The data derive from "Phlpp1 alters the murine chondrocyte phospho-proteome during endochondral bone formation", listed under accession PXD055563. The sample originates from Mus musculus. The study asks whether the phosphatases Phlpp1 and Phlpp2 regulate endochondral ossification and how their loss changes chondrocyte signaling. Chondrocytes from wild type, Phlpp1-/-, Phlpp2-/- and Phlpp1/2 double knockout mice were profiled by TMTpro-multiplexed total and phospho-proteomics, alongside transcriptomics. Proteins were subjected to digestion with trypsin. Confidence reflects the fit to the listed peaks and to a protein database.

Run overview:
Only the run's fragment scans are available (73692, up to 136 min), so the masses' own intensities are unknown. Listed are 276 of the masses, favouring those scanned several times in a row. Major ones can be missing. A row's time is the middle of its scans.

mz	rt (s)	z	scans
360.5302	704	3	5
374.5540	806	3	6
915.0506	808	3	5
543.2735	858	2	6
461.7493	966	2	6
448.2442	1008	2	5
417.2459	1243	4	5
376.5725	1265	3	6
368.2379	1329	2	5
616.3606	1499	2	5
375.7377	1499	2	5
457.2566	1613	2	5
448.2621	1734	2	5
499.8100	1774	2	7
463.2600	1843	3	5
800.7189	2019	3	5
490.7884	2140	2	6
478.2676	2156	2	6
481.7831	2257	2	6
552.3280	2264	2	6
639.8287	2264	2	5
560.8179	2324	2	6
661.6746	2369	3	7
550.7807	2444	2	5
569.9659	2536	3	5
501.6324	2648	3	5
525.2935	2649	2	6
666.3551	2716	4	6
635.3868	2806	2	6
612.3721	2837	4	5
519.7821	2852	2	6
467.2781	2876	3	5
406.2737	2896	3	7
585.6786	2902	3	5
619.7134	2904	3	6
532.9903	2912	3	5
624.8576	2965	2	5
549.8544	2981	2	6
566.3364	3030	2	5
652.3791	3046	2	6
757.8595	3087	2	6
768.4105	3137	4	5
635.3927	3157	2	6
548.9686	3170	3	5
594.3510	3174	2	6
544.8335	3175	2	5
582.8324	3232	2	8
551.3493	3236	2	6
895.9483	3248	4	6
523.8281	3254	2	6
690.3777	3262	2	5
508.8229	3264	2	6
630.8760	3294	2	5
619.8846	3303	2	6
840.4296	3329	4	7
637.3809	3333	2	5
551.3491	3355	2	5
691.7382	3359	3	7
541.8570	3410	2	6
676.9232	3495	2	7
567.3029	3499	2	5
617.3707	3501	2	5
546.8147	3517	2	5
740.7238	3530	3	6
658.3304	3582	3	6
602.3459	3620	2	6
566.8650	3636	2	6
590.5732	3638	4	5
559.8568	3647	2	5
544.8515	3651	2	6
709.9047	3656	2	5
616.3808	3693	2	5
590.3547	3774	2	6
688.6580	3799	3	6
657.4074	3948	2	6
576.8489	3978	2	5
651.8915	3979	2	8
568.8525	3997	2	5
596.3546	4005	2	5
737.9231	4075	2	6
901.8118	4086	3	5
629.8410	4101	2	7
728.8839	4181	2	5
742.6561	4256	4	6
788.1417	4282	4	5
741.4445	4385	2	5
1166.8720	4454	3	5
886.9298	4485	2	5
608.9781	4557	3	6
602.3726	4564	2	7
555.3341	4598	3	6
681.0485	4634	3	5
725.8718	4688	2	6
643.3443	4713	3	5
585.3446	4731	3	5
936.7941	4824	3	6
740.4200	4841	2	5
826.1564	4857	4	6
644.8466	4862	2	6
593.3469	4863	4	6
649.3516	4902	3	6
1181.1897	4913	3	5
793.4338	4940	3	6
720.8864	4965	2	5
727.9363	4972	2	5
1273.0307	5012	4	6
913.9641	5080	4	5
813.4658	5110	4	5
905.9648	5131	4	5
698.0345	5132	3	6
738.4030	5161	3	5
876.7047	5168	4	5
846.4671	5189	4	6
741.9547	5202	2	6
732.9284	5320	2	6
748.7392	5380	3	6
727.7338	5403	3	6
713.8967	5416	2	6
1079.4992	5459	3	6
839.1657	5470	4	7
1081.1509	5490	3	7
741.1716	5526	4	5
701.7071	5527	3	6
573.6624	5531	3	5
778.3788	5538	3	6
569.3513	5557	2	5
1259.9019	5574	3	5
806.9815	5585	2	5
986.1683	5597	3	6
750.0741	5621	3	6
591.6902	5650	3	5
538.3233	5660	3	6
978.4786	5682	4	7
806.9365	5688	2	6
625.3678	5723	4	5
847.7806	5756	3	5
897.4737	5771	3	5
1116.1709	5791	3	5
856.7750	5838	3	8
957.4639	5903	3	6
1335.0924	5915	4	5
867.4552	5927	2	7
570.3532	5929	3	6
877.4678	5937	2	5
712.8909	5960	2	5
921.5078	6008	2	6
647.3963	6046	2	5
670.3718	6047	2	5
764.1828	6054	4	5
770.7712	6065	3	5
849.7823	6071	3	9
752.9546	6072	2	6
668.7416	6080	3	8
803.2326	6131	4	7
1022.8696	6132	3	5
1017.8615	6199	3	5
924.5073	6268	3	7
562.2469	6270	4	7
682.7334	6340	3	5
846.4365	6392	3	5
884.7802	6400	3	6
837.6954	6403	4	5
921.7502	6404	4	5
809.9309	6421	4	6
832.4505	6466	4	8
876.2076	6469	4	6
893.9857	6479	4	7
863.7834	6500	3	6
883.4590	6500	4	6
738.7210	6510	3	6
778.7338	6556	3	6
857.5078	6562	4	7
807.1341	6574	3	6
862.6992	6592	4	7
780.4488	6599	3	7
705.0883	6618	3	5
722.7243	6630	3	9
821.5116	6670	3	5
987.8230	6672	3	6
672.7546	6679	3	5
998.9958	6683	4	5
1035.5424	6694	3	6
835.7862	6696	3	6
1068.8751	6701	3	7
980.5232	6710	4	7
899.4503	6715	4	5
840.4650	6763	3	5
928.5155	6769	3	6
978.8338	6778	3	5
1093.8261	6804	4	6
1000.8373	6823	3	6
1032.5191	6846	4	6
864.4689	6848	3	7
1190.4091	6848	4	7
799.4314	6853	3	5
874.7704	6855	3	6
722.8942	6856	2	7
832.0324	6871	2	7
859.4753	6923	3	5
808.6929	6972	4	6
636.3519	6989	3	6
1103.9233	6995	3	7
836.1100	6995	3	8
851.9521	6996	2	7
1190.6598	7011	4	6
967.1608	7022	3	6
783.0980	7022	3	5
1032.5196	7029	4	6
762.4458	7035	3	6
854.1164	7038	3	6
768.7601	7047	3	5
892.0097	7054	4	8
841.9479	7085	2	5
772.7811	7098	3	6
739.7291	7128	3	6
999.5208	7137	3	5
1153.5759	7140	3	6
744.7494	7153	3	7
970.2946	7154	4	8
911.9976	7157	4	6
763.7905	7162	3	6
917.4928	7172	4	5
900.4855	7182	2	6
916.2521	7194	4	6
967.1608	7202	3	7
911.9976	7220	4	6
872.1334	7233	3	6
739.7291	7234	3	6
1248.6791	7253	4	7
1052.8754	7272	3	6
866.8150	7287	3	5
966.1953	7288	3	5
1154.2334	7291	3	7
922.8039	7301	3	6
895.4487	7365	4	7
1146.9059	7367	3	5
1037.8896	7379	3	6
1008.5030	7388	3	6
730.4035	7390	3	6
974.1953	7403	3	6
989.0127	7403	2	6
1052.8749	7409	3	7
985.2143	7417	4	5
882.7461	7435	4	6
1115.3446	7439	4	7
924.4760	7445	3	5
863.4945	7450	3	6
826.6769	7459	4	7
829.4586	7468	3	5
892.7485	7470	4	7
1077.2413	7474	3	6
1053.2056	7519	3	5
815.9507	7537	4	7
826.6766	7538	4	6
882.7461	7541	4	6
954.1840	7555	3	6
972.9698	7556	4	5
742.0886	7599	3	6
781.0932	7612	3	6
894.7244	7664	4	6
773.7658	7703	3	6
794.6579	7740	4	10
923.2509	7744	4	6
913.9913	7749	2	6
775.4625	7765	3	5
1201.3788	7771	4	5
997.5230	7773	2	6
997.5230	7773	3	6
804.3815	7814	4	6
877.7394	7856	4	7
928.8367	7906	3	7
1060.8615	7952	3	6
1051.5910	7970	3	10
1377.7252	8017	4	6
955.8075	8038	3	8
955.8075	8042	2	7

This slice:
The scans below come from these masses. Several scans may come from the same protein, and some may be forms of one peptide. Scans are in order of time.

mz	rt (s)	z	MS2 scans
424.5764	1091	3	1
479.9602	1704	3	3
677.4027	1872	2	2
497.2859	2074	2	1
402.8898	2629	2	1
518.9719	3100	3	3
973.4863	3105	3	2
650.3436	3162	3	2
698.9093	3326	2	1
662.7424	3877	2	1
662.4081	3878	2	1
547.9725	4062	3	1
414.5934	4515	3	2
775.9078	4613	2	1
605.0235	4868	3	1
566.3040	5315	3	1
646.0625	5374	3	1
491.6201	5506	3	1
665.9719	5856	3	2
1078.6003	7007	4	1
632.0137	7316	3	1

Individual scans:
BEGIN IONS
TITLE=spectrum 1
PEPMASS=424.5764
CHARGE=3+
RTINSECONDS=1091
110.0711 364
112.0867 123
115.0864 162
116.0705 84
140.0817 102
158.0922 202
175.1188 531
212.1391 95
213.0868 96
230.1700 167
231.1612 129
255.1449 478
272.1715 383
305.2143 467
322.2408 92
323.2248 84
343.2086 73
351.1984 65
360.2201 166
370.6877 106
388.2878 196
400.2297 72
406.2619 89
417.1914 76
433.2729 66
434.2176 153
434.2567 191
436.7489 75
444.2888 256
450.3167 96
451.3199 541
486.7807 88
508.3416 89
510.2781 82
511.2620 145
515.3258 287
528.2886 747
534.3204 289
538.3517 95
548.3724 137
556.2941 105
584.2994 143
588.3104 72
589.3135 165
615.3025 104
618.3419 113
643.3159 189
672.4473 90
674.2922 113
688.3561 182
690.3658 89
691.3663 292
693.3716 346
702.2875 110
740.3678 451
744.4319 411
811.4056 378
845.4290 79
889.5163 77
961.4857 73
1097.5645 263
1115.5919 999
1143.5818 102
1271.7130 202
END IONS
Fragment ions: y1 (175.1188) | y2 (272.1715) | y3 (400.2297) | y4 (528.2886) | y5 (643.3159) | y6 (740.3678) | y6 2+ (370.6877) | y7 (811.4056) | b1 2+ (231.1612) | b4 (744.4319) | b5 2+ (436.7489) | y1-NH3 (158.0922) | y2-NH3 (255.1449) | y4-H2O (510.2781) | y4-NH3 (511.2620) | b2-NH3 (515.3258) | parent (1271.7130) | immonium R-NH3 (112.0867) | intact tag (305.2143)
Candidates, best first:
1) (tmtpro)-RAPDQQPR | 0.99
Protein: rRNA methyltransferase 3, mitochondrial (Mrm3, Q5ND52)

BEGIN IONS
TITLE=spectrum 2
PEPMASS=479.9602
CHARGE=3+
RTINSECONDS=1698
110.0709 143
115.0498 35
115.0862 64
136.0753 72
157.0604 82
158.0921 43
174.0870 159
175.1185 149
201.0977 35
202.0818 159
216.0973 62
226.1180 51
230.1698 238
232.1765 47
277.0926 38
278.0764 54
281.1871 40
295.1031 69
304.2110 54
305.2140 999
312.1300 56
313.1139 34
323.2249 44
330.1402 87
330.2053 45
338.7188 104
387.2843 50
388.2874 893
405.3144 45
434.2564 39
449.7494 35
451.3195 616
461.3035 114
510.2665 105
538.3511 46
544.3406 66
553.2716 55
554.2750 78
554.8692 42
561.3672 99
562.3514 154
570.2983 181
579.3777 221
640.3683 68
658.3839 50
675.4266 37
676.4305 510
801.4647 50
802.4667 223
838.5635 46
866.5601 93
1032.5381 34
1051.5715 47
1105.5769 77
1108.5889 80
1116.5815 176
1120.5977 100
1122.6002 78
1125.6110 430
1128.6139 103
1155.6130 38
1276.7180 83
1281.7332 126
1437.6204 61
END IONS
Fragment ions: y1 (451.3195) | y2 (579.3777) | y3 (676.4305) | y3 2+ (338.7188) | y4 2+ (554.8692) | b2 (202.0818) | b3 (330.1402) | y2-H2O (561.3672) | y2-NH3 (562.3514) | y3-NH3 2+ (330.2053) | b3-H2O (312.1300) | b3-NH3 (313.1139) | a2 (174.0870) | intact tag (305.2140)
Candidates, best first:
1) NSQK(tmtpro)PQK(tmtpro) | 0.99
Protein: ESF1 homolog (Esf1, Q3V1V3)

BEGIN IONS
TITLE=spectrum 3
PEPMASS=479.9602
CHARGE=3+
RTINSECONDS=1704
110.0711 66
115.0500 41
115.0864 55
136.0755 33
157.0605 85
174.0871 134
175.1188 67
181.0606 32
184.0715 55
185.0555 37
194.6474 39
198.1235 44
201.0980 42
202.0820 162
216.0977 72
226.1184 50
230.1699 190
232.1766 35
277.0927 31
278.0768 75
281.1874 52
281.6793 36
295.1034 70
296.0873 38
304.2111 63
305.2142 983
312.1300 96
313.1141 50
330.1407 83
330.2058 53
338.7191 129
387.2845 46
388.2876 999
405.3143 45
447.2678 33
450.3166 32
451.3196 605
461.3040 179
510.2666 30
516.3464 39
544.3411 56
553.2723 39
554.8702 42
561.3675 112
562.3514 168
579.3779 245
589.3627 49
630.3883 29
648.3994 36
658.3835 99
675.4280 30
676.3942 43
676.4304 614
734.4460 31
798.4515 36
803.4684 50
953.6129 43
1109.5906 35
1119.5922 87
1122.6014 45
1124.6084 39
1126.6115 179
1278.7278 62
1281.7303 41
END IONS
Same precursor as scan 2 and at about the same time. The peaks in common include that scan's b2, b3, y1, y2, y3, y3 2+ and y4 2+.
Fragment ions: y1 (451.3196) | y2 (579.3779) | y3 (676.4304) | y3 2+ (338.7191) | y4 2+ (554.8702) | b2 (202.0820) | b3 (330.1407) | y2-H2O (561.3675) | y2-NH3 (562.3514) | y2-NH3 2+ (281.6793) | y3-NH3 2+ (330.2058) | b2-H2O (184.0715) | b2-NH3 (185.0555) | b3-H2O (312.1300) | b3-NH3 (313.1141) | a2 (174.0871) | int SQK(tmtpro)-H2O (630.3883) | int SQK(tmtpro) (648.3994) | intact tag (305.2142)
Candidates, best first:
1) NSQK(tmtpro)PQK(tmtpro) | 0.99
Protein: ESF1 homolog (Esf1, Q3V1V3)

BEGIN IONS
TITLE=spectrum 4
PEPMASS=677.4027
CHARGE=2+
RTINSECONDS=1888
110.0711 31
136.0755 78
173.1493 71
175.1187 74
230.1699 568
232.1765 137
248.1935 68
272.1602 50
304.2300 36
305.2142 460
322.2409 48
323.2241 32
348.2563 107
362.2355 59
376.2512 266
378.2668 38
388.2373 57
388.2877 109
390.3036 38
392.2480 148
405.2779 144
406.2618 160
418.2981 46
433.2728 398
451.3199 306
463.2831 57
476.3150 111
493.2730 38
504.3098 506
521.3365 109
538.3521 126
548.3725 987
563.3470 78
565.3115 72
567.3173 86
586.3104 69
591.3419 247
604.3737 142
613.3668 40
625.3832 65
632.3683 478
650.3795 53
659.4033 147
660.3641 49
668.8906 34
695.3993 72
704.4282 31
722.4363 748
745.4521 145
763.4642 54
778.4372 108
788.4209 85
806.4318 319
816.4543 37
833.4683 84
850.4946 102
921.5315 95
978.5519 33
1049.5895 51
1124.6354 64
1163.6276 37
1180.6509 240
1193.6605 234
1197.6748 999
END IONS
Fragment ions: y1 (451.3199) | y2 (548.3725) | y4 (763.4642) | y5 (850.4946) | y6 (978.5519) | b1 (376.2512) | b2 (504.3098) | b3 (591.3419) | b5 (806.4318) | y3-NH3 (659.4033) | y4-H2O (745.4521) | y5-NH3 (833.4683) | b4-H2O (660.3641) | b5-H2O (788.4209) | a1 (348.2563) | a2 (476.3150) | a3 (563.3470) | a5 (778.4372) | parent-NH3 2+ (668.8906) | intact tag (305.2142)
Candidates, best first:
1) (tmtpro)-AQSSQPK(tmtpro) | 0.99
Protein: Anamorsin (Ciapin1, Q8WTY4)

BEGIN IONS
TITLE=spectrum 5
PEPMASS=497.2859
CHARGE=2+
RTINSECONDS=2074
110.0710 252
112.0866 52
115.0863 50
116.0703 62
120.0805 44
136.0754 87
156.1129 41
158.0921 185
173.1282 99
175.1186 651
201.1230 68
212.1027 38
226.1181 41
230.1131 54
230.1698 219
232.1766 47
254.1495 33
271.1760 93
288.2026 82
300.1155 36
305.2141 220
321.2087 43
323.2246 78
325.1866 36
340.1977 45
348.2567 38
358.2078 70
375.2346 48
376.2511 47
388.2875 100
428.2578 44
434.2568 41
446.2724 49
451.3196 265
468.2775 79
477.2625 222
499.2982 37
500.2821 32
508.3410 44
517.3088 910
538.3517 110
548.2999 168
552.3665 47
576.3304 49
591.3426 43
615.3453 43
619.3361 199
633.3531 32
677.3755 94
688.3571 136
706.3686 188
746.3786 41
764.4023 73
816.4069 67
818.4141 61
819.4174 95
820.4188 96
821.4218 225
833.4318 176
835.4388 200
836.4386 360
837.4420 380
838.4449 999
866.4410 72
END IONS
Fragment ions: y1 (175.1186) | y2 (288.2026) | y3 (375.2346) | y4 (446.2724) | y5 (517.3088) | b2 (477.2625) | b3 (548.2999) | b4 (619.3361) | b5 (706.3686) | y1-NH3 (158.0921) | y2-NH3 (271.1760) | y3-NH3 (358.2078) | y4-H2O (428.2578) | y5-H2O (499.2982) | y5-NH3 (500.2821) | b5-H2O (688.3571) | a4 (591.3426) | int AAS-H2O (212.1027) | int AAS (230.1131) | immonium R-NH3 (112.0866) | intact tag (305.2141)
Candidates, best first:
1) (tmtpro)-GDAASLR | 0.99
Protein: Gem-associated protein 5 (Gemin5, Q8BX17)

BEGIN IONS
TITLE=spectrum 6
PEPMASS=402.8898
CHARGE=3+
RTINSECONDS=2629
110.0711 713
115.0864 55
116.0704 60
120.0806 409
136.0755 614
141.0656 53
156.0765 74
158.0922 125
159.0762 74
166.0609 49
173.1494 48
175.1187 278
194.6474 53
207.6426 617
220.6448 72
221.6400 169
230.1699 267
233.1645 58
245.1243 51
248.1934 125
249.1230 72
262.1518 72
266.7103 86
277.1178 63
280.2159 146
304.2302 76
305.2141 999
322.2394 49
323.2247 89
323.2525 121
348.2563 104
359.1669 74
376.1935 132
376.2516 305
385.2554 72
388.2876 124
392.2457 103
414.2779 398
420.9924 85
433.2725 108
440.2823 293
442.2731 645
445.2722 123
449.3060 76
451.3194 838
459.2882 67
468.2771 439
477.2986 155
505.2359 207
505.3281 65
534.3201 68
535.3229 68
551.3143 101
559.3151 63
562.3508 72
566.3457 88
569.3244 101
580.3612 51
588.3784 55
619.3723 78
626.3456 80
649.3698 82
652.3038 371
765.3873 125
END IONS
Fragment ions: y1 (175.1187) | y2 (262.1518) | y3 (376.1935) | y4 (505.2359) | y5 (652.3038) | y6 (765.3873) | b1 (442.2731) | b1 2+ (221.6400) | y1-NH3 (158.0922) | y2-NH3 (245.1243) | y3-NH3 (359.1669) | a1 (414.2779) | immonium H (110.0711) | immonium F (120.0806) | intact tag (305.2141)
Candidates, best first:
1) (tmtpro)-HLFENSR | 0.99
Protein: Outer mitochondrial transmembrane helix translocase (Atad1, Q9D5T0)

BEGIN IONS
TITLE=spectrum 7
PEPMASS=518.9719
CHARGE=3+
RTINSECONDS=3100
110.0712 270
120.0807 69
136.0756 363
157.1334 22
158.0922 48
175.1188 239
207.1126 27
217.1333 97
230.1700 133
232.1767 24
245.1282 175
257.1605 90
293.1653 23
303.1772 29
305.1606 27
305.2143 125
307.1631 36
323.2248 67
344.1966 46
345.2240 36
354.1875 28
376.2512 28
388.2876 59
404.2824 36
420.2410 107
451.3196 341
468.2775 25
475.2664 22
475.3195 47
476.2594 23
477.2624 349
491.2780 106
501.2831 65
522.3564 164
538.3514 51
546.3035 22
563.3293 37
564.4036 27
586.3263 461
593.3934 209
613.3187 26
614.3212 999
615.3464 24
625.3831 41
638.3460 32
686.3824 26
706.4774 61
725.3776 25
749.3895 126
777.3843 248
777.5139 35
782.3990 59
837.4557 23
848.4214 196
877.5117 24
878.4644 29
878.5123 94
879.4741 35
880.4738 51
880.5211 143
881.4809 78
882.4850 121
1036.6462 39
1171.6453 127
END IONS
Fragment ions: y1 (451.3196) | y2 (522.3564) | y3 (593.3934) | y4 (706.4774) | y5 (777.5139) | b1 (420.2410) | b2 (477.2624) | b3 (614.3212) | b4 (777.3843) | b5 (848.4214) | a3 (586.3263) | a4 (749.3895) | immonium H (110.0712) | immonium Y (136.0756) | intact tag (305.2143)
Candidates, best first:
1) (tmtpro)-DGHYAIAAK(tmtpro) selected as M+1 | 0.99
Protein: Gem-associated protein 5 (Gemin5, Q8BX17)

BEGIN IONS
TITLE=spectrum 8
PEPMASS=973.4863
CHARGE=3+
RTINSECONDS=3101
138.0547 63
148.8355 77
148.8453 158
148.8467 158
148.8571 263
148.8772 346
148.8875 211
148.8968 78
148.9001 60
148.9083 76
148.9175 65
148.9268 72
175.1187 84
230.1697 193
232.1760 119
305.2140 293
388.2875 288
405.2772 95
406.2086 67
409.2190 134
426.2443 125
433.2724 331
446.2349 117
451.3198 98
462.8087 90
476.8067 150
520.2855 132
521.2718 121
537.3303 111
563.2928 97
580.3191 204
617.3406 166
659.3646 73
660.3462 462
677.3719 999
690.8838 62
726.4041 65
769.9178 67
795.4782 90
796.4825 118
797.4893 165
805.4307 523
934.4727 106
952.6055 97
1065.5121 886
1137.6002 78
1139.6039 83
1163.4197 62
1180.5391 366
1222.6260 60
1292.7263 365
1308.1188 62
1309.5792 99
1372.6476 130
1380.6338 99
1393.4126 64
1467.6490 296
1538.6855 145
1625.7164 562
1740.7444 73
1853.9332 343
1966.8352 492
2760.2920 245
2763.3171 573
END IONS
Fragment ions: y1 (175.1187) | y4 (426.2443) | y6 (580.3191) | y7 (677.3719) | y8 (805.4307) | y9 (934.4727) | y10 (1065.5121) | y11 (1180.5391) | y12 (1309.5792) | y14 (1467.6490) | y15 (1538.6855) | y16 (1625.7164) | y17 (1740.7444) | y19 (1966.8352) | b1 (433.2724) | b3 (952.6055) | b3 2+ (476.8067) | b7 2+ (690.8838) | b8 2+ (726.4041) | b9 2+ (769.9178) | b12 (1853.9332) | y4-NH3 (409.2190) | y6-NH3 (563.2928) | y7-NH3 (660.3462) | a1 (405.2772) | int PPGPG (406.2086) | intact tag (305.2140)
Candidates, best first:
1) (tmtpro)-QSK(tmtpro)PEDSASAEDMEQPPGPGPR | 0.99
Protein: Gem-associated protein 5 (Gemin5, Q8BX17)

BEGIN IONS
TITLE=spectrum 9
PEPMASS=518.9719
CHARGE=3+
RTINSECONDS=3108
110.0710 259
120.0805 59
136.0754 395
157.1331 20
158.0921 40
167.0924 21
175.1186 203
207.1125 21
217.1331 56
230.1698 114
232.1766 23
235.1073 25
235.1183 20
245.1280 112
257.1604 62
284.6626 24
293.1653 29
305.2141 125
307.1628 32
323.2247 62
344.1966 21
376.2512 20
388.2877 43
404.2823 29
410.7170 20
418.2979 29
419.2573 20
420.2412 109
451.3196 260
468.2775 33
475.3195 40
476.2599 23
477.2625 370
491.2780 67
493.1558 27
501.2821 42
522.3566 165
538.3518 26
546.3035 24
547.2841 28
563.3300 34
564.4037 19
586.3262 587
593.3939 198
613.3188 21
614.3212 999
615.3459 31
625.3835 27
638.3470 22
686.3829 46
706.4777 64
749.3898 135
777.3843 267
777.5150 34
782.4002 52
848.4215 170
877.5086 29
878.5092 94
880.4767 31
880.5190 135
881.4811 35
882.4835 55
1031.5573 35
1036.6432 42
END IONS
Fragment ions: y1 (451.3196) | y2 (522.3566) | y3 (593.3939) | y4 (706.4777) | y5 (777.5150) | b1 (420.2412) | b2 (477.2625) | b3 (614.3212) | b4 (777.3843) | b5 (848.4215) | a3 (586.3262) | a4 (749.3898) | int YA-CO (207.1125) | int YA (235.1073) | immonium H (110.0710) | immonium Y (136.0754) | intact tag (305.2141)
Candidates, best first:
1) (tmtpro)-DGHYAIAAK(tmtpro) selected as M+1 | 0.99
Protein: Gem-associated protein 5 (Gemin5, Q8BX17)

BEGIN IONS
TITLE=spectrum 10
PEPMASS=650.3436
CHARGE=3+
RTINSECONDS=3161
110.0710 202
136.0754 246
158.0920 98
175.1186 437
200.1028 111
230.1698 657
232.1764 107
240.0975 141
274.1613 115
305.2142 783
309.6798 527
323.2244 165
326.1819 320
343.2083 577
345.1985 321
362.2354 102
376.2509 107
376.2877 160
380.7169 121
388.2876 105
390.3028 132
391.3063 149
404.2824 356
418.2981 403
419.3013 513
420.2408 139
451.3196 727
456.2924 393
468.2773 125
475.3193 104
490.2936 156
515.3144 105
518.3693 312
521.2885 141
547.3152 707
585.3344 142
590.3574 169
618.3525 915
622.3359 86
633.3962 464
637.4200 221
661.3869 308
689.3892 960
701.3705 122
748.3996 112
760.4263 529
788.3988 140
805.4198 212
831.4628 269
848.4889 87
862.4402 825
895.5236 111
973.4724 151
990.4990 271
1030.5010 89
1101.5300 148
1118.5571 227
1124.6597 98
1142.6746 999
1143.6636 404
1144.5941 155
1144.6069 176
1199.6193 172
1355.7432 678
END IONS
Fragment ions: y1 (175.1186) | y3 (343.2083) | y4 (456.2924) | y5 (585.3344) | y6 (748.3996) | y7 (805.4198) | y8 (862.4402) | y9 (990.4990) | y10 (1118.5571) | b1 (362.2354) | b2 (490.2936) | b3 (547.3152) | b4 (618.3525) | b5 (689.3892) | b6 (760.4263) | b7 (831.4628) | b10 (1144.6069) | y1-NH3 (158.0920) | y3-NH3 (326.1819) | y7-NH3 (788.3988) | y9-NH3 (973.4724) | y10-NH3 (1101.5300) | a4 (590.3574) | int AQ (200.1028) | immonium Y (136.0754) | intact tag (305.2142)
Candidates, best first:
1) (tmtpro)-GQGAAAAQQGGYEIPAR | 0.99
Protein: Kinesin light chain 4 (Klc4, Q9DBS5)

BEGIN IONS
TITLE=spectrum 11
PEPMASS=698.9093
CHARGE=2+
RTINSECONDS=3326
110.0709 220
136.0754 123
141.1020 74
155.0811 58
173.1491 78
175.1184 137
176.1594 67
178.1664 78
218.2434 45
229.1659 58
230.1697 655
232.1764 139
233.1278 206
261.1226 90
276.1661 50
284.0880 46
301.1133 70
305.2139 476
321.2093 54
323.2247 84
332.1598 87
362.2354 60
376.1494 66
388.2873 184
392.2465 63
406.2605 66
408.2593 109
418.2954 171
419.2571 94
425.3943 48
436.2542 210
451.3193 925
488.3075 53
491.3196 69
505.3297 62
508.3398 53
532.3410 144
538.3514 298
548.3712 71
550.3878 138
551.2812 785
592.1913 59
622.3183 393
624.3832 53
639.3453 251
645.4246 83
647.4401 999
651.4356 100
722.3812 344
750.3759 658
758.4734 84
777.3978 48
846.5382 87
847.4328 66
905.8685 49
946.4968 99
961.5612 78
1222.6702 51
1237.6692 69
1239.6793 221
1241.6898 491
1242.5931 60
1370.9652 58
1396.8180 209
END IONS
Fragment ions: y1 (451.3193) | y2 (550.3878) | y3 (647.4401) | y5 (846.5382) | y6 (961.5612) | b1 (436.2542) | b2 (551.2812) | b3 (622.3183) | b4 (750.3759) | b5 (847.4328) | b6 (946.4968) | y4-NH3 (758.4734) | a1 (408.2593) | a4 (722.3812) | parent (1396.8180) | intact tag (305.2139)
Candidates, best first:
1) (tmtpro)-MDAQPVK(tmtpro) | 0.99
Protein: Deoxyhypusine synthase (Dhps, Q3TXU5)

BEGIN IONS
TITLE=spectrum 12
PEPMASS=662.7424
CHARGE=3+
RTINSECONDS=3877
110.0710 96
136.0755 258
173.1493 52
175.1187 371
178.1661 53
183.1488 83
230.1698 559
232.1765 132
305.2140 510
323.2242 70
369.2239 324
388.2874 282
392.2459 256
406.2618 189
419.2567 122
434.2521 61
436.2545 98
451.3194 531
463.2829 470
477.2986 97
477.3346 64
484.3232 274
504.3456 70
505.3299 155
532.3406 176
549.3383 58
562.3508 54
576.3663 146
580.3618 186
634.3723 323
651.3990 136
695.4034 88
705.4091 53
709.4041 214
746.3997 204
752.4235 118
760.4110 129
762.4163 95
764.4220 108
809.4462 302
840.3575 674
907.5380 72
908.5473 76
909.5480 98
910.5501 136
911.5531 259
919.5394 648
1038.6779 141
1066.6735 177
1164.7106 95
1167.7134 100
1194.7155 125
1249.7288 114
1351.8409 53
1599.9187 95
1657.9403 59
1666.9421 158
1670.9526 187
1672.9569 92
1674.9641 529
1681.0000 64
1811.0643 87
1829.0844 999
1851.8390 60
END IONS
Fragment ions: y1 (451.3194) | y2 (580.3618) | y3 (709.4041) | y5 (919.5394) | y6 (1351.8409) | b1 (392.2459) | b2 (505.3299) | b3 (634.3723) | b4 (1066.6735) | y2-H2O (562.3508) | a2 (477.3346) | a4 (1038.6779) | intact tag (305.2140)
Candidates, best first:
1) (tmtpro)-SIEK(tmtpro)PIEEK(tmtpro) selected as M+1 | 0.99
Protein: ESF1 homolog (Esf1, Q3V1V3)

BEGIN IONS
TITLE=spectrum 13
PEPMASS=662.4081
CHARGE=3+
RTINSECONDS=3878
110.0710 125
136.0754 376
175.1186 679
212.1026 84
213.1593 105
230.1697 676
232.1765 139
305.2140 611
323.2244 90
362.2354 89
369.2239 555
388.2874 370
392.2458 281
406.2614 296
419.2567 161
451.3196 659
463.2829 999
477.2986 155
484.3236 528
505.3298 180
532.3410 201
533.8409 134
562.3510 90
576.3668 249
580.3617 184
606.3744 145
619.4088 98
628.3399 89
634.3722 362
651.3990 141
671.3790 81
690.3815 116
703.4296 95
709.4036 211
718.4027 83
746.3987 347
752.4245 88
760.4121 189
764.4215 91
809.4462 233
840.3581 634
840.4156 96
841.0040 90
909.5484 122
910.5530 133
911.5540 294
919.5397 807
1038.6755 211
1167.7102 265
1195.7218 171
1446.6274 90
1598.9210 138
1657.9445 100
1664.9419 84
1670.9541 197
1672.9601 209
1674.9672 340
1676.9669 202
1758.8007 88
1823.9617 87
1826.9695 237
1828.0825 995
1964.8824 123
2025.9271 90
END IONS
Fragment ions: y1 (451.3196) | y2 (580.3617) | y3 (709.4036) | y5 (919.5397) | b1 (392.2458) | b2 (505.3298) | b3 (634.3722) | b4 2+ (533.8409) | b7 2+ (703.4296) | y2-H2O (562.3510) | a3 (606.3744) | intact tag (305.2140)
Candidates, best first:
1) (tmtpro)-SIEK(tmtpro)PIEEK(tmtpro) | 0.99
Protein: ESF1 homolog (Esf1, Q3V1V3)

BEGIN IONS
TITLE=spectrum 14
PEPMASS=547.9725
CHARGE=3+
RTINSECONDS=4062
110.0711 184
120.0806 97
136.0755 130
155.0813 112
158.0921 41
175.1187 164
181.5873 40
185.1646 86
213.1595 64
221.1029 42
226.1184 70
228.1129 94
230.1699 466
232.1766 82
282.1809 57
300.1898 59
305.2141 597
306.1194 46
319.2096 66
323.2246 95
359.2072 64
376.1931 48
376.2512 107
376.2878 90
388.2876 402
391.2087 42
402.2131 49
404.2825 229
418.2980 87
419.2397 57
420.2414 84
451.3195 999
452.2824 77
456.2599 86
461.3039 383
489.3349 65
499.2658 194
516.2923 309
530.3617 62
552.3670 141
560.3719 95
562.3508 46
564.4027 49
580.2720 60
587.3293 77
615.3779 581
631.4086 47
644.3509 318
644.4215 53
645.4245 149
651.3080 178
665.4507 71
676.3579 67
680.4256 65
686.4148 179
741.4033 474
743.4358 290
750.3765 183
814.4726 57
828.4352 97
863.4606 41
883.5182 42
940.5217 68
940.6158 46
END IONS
Fragment ions: y1 (175.1187) | y3 (419.2397) | y4 (516.2923) | y5 (587.3293) | y6 (644.3509) | y7 (741.4033) | y8 (828.4352) | b1 (404.2825) | b2 (461.3039) | b4 (615.3779) | b5 (686.4148) | b6 (743.4358) | b7 (814.4726) | y1-NH3 (158.0921) | y3-NH3 (402.2131) | y4-NH3 (499.2658) | a1 (376.2878) | a3 (530.3617) | int PGA (226.1184) | immonium F (120.0806) | intact tag (305.2141)
Candidates, best first:
1) (tmtpro)-VGPGAGASPGAPPFR | 0.99
Protein: Gem-associated protein 5 (Gemin5, Q8BX17)

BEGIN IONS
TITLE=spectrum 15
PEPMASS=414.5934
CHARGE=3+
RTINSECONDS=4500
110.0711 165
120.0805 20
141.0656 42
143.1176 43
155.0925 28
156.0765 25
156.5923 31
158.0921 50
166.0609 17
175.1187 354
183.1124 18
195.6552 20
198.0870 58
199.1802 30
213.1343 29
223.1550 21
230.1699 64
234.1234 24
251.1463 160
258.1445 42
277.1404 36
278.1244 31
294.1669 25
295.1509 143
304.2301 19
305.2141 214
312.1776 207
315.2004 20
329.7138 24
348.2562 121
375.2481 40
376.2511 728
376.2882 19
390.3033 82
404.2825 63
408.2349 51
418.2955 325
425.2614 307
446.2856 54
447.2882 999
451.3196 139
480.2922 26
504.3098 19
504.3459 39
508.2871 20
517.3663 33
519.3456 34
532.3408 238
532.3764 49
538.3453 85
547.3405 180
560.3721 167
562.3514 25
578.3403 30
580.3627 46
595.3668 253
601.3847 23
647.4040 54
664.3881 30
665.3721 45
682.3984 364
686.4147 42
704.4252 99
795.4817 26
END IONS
Fragment ions: y1 (175.1187) | y2 (312.1776) | y2 2+ (156.5923) | y3 (425.2614) | y3 2+ (213.1343) | y4 (538.3453) | y5 (595.3668) | y6 (682.3984) | y7 (795.4817) | b1 (376.2511) | b2 (447.2882) | b3 (560.3721) | b4 (647.4040) | b5 (704.4252) | y1-NH3 (158.0921) | y2-H2O (294.1669) | y2-NH3 (295.1509) | y3-NH3 (408.2349) | y5-NH3 (578.3403) | y6-H2O (664.3881) | y6-NH3 (665.3721) | b5-H2O (686.4147) | a1 (348.2562) | a3 (532.3764) | int LSG (258.1445) | immonium H (110.0711) | intact tag (305.2141)
Candidates, best first:
1) (tmtpro)-AALSGLLHR | 0.99
Protein: Trifunctional enzyme subunit beta, mitochondrial (Hadhb, Q99JY0)

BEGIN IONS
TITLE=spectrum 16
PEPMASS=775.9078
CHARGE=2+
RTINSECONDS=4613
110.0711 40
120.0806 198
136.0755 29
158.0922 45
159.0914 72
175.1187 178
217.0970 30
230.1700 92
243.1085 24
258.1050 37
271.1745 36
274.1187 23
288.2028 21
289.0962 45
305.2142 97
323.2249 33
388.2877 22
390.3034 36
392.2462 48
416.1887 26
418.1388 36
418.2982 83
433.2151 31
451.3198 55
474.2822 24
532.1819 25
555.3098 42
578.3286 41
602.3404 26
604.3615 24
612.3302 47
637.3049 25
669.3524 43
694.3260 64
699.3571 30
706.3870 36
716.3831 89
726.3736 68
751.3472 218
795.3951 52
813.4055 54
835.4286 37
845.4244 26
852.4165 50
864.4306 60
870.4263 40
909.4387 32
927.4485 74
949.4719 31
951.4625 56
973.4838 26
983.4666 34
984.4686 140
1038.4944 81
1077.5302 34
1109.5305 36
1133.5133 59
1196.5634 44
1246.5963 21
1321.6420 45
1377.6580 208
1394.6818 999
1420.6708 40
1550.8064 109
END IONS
Fragment ions: y1 (175.1187) | y2 (288.2028) | y3 (474.2822) | y4 (602.3404) | y5 (716.3831) | y6 (845.4244) | y7 (973.4838) | y8 (1133.5133) | b1 (418.2982) | b2 (578.3286) | b3 (706.3870) | b4 (835.4286) | b5 (949.4719) | b6 (1077.5302) | y1-NH3 (158.0922) | y2-NH3 (271.1745) | y5-NH3 (699.3571) | a1 (390.3034) | parent (1550.8064) | int C(cam)QE (418.1388) | int C(cam)QEN (532.1819) | immonium W (159.0914) | intact tag (305.2142)
Candidates, best first:
1) (tmtpro)-LC(cam)QENQWLR | 0.99
Protein: Kinesin light chain 4 (Klc4, Q9DBS5) (or a close relative)

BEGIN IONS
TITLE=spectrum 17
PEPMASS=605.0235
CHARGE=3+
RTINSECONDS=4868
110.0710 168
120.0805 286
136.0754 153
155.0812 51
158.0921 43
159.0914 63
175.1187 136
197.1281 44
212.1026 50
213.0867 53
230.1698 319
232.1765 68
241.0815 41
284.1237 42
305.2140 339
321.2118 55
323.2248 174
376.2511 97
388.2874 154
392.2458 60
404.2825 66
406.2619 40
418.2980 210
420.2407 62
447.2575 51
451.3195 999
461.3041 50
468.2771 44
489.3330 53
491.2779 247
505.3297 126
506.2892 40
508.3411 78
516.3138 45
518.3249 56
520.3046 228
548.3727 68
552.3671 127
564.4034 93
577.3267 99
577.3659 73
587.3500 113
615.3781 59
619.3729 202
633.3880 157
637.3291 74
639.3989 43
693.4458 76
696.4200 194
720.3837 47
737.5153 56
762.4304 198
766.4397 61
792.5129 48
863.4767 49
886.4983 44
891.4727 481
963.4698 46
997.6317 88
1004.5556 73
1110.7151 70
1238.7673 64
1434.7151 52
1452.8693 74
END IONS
Fragment ions: y1 (451.3195) | y2 (552.3671) | y3 (639.3989) | y4 (696.4200) | b1 (418.2980) | b2 (505.3297) | b3 (633.3880) | b4 (762.4304) | b5 (891.4727) | b6 (1004.5556) | b3-H2O (615.3781) | a5 (863.4767) | intact tag (305.2140)
Candidates, best first:
1) (tmtpro)-LSQEEILGSTK(tmtpro) | 0.99
Protein: Kinesin light chain 4 (Klc4, Q9DBS5)

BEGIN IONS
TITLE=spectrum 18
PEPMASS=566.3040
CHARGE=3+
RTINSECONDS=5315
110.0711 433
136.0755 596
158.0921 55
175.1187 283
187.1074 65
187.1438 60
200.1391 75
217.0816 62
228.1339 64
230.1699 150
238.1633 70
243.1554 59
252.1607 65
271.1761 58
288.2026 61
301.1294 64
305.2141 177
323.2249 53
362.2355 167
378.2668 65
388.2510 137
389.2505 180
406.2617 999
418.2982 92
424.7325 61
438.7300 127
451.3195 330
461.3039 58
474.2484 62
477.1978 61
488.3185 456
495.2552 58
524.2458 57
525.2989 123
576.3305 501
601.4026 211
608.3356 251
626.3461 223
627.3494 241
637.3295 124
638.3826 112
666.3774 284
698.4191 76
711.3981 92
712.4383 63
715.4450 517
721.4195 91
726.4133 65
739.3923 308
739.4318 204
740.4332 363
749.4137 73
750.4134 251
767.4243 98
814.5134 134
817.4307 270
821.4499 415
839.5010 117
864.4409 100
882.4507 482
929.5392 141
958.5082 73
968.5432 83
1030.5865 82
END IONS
Fragment ions: y1 (175.1187) | y4 (524.2458) | y5 (637.3295) | y6 (750.4134) | y7 (821.4499) | y8 (958.5082) | b1 (362.2355) | b2 (461.3039) | b3 (576.3305) | b4 (739.3923) | b5 2+ (438.7300) | b6 2+ (474.2484) | y1-NH3 (158.0921) | a4 (711.3981) | immonium H (110.0711) | immonium Y (136.0755) | intact tag (305.2141)
Candidates, best first:
1) (tmtpro)-GVDYHALLDAYR | 0.99
Protein: Deoxyhypusine synthase (Dhps, Q3TXU5)
Likely co-fragmented peptide: (tmtpro)-TPYTDVNIVTIR, 3+, precursor 565.99. Ions: y2 (288.2026) | y3 (389.2505) | y4 (488.3185) | y5 (601.4026) | b3 (666.3774) | y6 (715.4450) | b4 (767.4243) | y7 (814.5134) | b5 (882.4507) | y8 (929.5392) | y9 (1030.5865)

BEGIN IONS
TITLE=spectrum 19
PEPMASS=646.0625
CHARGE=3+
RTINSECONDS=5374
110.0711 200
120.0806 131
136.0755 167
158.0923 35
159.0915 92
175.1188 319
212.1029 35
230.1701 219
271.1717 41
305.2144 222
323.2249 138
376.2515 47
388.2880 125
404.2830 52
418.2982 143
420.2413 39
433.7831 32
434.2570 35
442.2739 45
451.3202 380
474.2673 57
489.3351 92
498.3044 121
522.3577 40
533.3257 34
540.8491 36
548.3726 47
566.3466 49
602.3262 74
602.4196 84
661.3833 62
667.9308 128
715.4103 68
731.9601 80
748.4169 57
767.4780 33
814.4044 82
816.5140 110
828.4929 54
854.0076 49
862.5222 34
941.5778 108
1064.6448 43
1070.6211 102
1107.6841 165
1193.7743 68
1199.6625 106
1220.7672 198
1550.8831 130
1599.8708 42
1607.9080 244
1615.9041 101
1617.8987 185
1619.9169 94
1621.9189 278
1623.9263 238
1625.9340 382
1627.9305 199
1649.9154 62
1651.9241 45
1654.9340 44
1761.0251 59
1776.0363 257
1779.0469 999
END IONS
Fragment ions: y1 (175.1188) | y4 (474.2673) | y5 (602.3262) | y6 (715.4103) | y7 (828.4929) | y8 (941.5778) | y9 (1070.6211) | y10 (1199.6625) | b2 2+ (433.7831) | b3 2+ (498.3044) | b6 2+ (667.9308) | b7 2+ (731.9601) | b8 2+ (767.4780) | y1-NH3 (158.0923) | intact tag (305.2144)
Candidates, best first:
1) (tmtpro)-K(tmtpro)EELLIQAVER | 0.99
Protein: ESF1 homolog (Esf1, Q3V1V3)

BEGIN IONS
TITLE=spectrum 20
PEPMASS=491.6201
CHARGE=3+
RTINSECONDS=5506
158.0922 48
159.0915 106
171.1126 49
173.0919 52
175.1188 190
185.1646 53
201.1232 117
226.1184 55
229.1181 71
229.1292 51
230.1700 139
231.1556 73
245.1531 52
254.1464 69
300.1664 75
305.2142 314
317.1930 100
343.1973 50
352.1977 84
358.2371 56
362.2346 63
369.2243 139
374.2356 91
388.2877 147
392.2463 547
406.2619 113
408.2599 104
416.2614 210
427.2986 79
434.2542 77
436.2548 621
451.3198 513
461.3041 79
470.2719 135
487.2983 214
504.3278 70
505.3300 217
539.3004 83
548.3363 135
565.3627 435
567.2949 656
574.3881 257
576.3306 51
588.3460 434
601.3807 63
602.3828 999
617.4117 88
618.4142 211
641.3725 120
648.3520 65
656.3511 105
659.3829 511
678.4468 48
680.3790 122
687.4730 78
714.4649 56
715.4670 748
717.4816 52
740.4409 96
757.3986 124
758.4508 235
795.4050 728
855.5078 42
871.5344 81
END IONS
Fragment ions: y1 (451.3198) | y2 (565.3627) | y3 (678.4468) | b1 (436.2548) | b2 (567.2949) | b3 (680.3790) | b4 (795.4050) | y2-NH3 (548.3363) | a1 (408.2599) | a2 (539.3004) | intact tag (305.2142)
Candidates, best first:
1) (tmtpro)-MMLDLNK(tmtpro) | 0.99
Protein: Trifunctional enzyme subunit beta, mitochondrial (Hadhb, Q99JY0)
Likely co-fragmented peptide: (tmtpro)-SPILVATAVAAR, 3+, precursor 491.64. Ions: y1 (175.1188) | y3 (317.1930) | y4 (416.2614) | y5 (487.2983) | y6 (588.3460) | b3 (602.3828) | y7 (659.3829) | b4 (715.4670) | y8 (758.4508) | y9 (871.5344)

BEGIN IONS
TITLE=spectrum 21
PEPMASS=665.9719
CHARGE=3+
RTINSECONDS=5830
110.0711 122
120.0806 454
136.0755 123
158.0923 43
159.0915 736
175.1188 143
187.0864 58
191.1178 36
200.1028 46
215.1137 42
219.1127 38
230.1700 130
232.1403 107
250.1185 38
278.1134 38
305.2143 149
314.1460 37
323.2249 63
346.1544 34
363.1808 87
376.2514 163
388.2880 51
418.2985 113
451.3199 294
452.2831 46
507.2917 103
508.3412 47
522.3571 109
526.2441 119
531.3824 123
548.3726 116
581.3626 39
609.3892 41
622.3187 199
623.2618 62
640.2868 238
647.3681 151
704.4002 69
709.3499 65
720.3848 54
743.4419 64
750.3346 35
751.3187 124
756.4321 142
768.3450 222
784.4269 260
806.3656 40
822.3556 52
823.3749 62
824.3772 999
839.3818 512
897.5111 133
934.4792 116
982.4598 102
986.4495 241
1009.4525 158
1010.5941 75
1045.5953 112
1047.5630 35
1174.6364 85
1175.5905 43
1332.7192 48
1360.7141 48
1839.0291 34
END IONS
Fragment ions: y1 (175.1188) | y2 (232.1403) | y3 (363.1808) | y4 (526.2441) | y5 (640.2868) | y6 (768.3450) | y7 (839.3818) | y8 (986.4495) | b1 (376.2514) | b2 (507.2917) | b3 (622.3187) | b4 (709.3499) | b5 (824.3772) | y1-NH3 (158.0923) | y2-NH3 (215.1137) | y3-NH3 (346.1544) | y5-NH3 (623.2618) | y6-NH3 (751.3187) | y7-NH3 (822.3556) | b5-H2O (806.3656) | int FA-CO (191.1178) | int AQ (200.1028) | int FA (219.1127) | int NY-CO (250.1185) | int NY (278.1134) | int AQN (314.1460) | immonium F (120.0806) | immonium Y (136.0755) | immonium W (159.0915) | intact tag (305.2143)
Candidates, best first:
1) (tmtpro)-AMDSDWFAQNYMGR | 0.99
Protein: Trifunctional enzyme subunit beta, mitochondrial (Hadhb, Q99JY0)

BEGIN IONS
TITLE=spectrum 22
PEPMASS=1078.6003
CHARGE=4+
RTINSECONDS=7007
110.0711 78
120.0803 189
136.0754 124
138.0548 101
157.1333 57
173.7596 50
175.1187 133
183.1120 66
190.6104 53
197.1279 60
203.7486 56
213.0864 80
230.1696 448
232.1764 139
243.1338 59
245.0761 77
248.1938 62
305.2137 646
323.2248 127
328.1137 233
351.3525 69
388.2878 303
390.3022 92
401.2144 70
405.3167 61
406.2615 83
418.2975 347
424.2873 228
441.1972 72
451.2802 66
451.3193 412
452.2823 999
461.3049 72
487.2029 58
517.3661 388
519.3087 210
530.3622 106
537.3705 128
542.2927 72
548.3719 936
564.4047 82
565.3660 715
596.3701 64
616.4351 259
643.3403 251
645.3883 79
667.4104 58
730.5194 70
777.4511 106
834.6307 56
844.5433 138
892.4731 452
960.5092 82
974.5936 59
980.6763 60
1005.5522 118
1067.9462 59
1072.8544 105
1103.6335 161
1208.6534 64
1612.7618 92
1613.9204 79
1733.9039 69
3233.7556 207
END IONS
Fragment ions: y1 (451.3193) | y2 (548.3719) | y3 (980.6763) | b1 (452.2823) | b2 (565.3660) | b4 (777.4511) | b5 (892.4731) | b6 (1005.5522) | b11 (1612.7618) | y2-H2O (530.3622) | a1 (424.2873) | a2 (537.3705) | int PD (213.0864) | int LE (243.1338) | int DE (245.0761) | int PDD (328.1137) | int IPDD (441.1972) | int YK(tmtpro) (596.3701) | int PK(tmtpro)D (645.3883) | int AYK(tmtpro) (667.4104) | immonium F (120.0803) | immonium Y (136.0754) | intact tag (305.2137)
Candidates, best first:
1) (tmtpro)-FIPDDITFDDEPK(tmtpro)DVALEVDLTAYK(tmtpro)PK(tmtpro) | 0.90
Protein: ESF1 homolog (Esf1, Q3V1V3)
Likely co-fragmented peptide: (tmtpro)-LVVLDEELEGVSPDELK(tmtpro)DELPER, 3+, precursor 1077.92. Ions: y1 (175.1187) | y3 (401.2144) | b2 (517.3661) | b3 (616.4351) | y5 (643.3403) | b5 (844.5433)

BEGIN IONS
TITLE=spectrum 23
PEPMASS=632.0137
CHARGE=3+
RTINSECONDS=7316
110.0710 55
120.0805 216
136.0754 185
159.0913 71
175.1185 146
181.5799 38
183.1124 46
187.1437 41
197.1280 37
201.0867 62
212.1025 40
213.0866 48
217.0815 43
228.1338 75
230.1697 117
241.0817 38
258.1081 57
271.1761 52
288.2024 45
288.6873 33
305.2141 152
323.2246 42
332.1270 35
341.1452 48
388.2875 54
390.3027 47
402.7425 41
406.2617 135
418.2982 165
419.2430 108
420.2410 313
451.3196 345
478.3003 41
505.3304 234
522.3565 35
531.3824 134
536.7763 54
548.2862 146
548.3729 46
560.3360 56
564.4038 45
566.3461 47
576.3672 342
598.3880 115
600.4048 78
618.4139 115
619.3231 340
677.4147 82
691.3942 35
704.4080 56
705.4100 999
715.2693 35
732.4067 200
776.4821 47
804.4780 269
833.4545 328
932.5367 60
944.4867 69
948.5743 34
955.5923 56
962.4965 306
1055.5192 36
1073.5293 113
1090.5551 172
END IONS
Fragment ions: y1 (175.1185) | y2 (288.2024) | y3 (419.2430) | y4 (548.2862) | y5 (619.3231) | y6 (732.4067) | y7 (833.4545) | y8 (962.4965) | y9 (1090.5551) | b1 (406.2617) | b2 (505.3304) | b3 (576.3672) | b4 (705.4100) | b5 (804.4780) | b6 (932.5367) | y2-NH3 (271.1761) | y8-H2O (944.4867) | y9-NH3 (1073.5293) | y9-H2O 2+ (536.7763) | a3 (548.3729) | a4 (677.4147) | a5 (776.4821) | int AE (201.0867) | int VQ (228.1338) | int QE (258.1081) | int AEM (332.1270) | intact tag (305.2141)
Candidates, best first:
1) (tmtpro)-TVAEVQETLAEMIR | 0.99
Protein: Gem-associated protein 5 (Gemin5, Q8BX17)

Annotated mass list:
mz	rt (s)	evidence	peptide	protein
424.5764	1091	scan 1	(tmtpro)-RAPDQQPR	Mrm3
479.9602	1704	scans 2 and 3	NSQK(tmtpro)PQK(tmtpro)	Esf1
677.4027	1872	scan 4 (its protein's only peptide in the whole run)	(tmtpro)-AQSSQPK(tmtpro)	Ciapin1 (rests on one peptide)
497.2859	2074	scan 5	(tmtpro)-GDAASLR	Gemin5
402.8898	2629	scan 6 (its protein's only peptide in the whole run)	(tmtpro)-HLFENSR	Atad1 (rests on one peptide)
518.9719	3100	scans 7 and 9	(tmtpro)-DGHYAIAAK(tmtpro) selected as M+1	Gemin5
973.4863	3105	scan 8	(tmtpro)-QSK(tmtpro)PEDSASAEDMEQPPGPGPR	Gemin5
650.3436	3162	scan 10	(tmtpro)-GQGAAAAQQGGYEIPAR	Klc4
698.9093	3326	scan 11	(tmtpro)-MDAQPVK(tmtpro)	Dhps
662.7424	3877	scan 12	(tmtpro)-SIEK(tmtpro)PIEEK(tmtpro) selected as M+1	Esf1
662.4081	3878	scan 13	(tmtpro)-SIEK(tmtpro)PIEEK(tmtpro)	Esf1
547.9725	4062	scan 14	(tmtpro)-VGPGAGASPGAPPFR	Gemin5
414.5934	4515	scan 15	(tmtpro)-AALSGLLHR	Hadhb
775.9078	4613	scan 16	(tmtpro)-LC(cam)QENQWLR	Klc4 (or a close relative)
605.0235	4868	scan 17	(tmtpro)-LSQEEILGSTK(tmtpro)	Klc4
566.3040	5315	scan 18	(tmtpro)-GVDYHALLDAYR	Dhps
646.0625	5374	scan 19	(tmtpro)-K(tmtpro)EELLIQAVER	Esf1
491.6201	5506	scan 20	(tmtpro)-MMLDLNK(tmtpro)	Hadhb
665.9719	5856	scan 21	(tmtpro)-AMDSDWFAQNYMGR	Hadhb
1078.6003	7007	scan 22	(tmtpro)-FIPDDITFDDEPK(tmtpro)DVALEVDLTAYK(tmtpro)PK(tmtpro)	Esf1
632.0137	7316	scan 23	(tmtpro)-TVAEVQETLAEMIR	Gemin5

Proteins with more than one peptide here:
- Scans 2, 3, 12, 13, 19 and 22: 4 peptides of ESF1 homolog (Esf1, Q3V1V3). These scans cover residues 107-115, 144-150, 463-489 and 794-804 of its 845 residues.
- Scans 5, 7, 8, 9, 14 and 23: 5 peptides of Gem-associated protein 5 (Gemin5, Q8BX17). These scans cover residues 41-55, 1035-1043, 1062-1068, 1313-1334 and 1363-1376 of its 1502 residues.
- Scans 10, 16 and 17: 3 peptides of Kinesin light chain 4 (Klc4, Q9DBS5). These scans cover residues 17-27, 112-120 and 194-210 of its 619 residues. 1 of the peptides could also come from a close relative.
- Scans 11 and 18: 2 peptides of Deoxyhypusine synthase (Dhps, Q3TXU5). These scans cover residues 39-50 and 332-338 of its 369 residues.
- Scans 15, 20 and 21: 3 peptides of Trifunctional enzyme subunit beta, mitochondrial (Hadhb, Q99JY0). These scans cover residues 83-91, 183-189 and 393-406 of its 475 residues.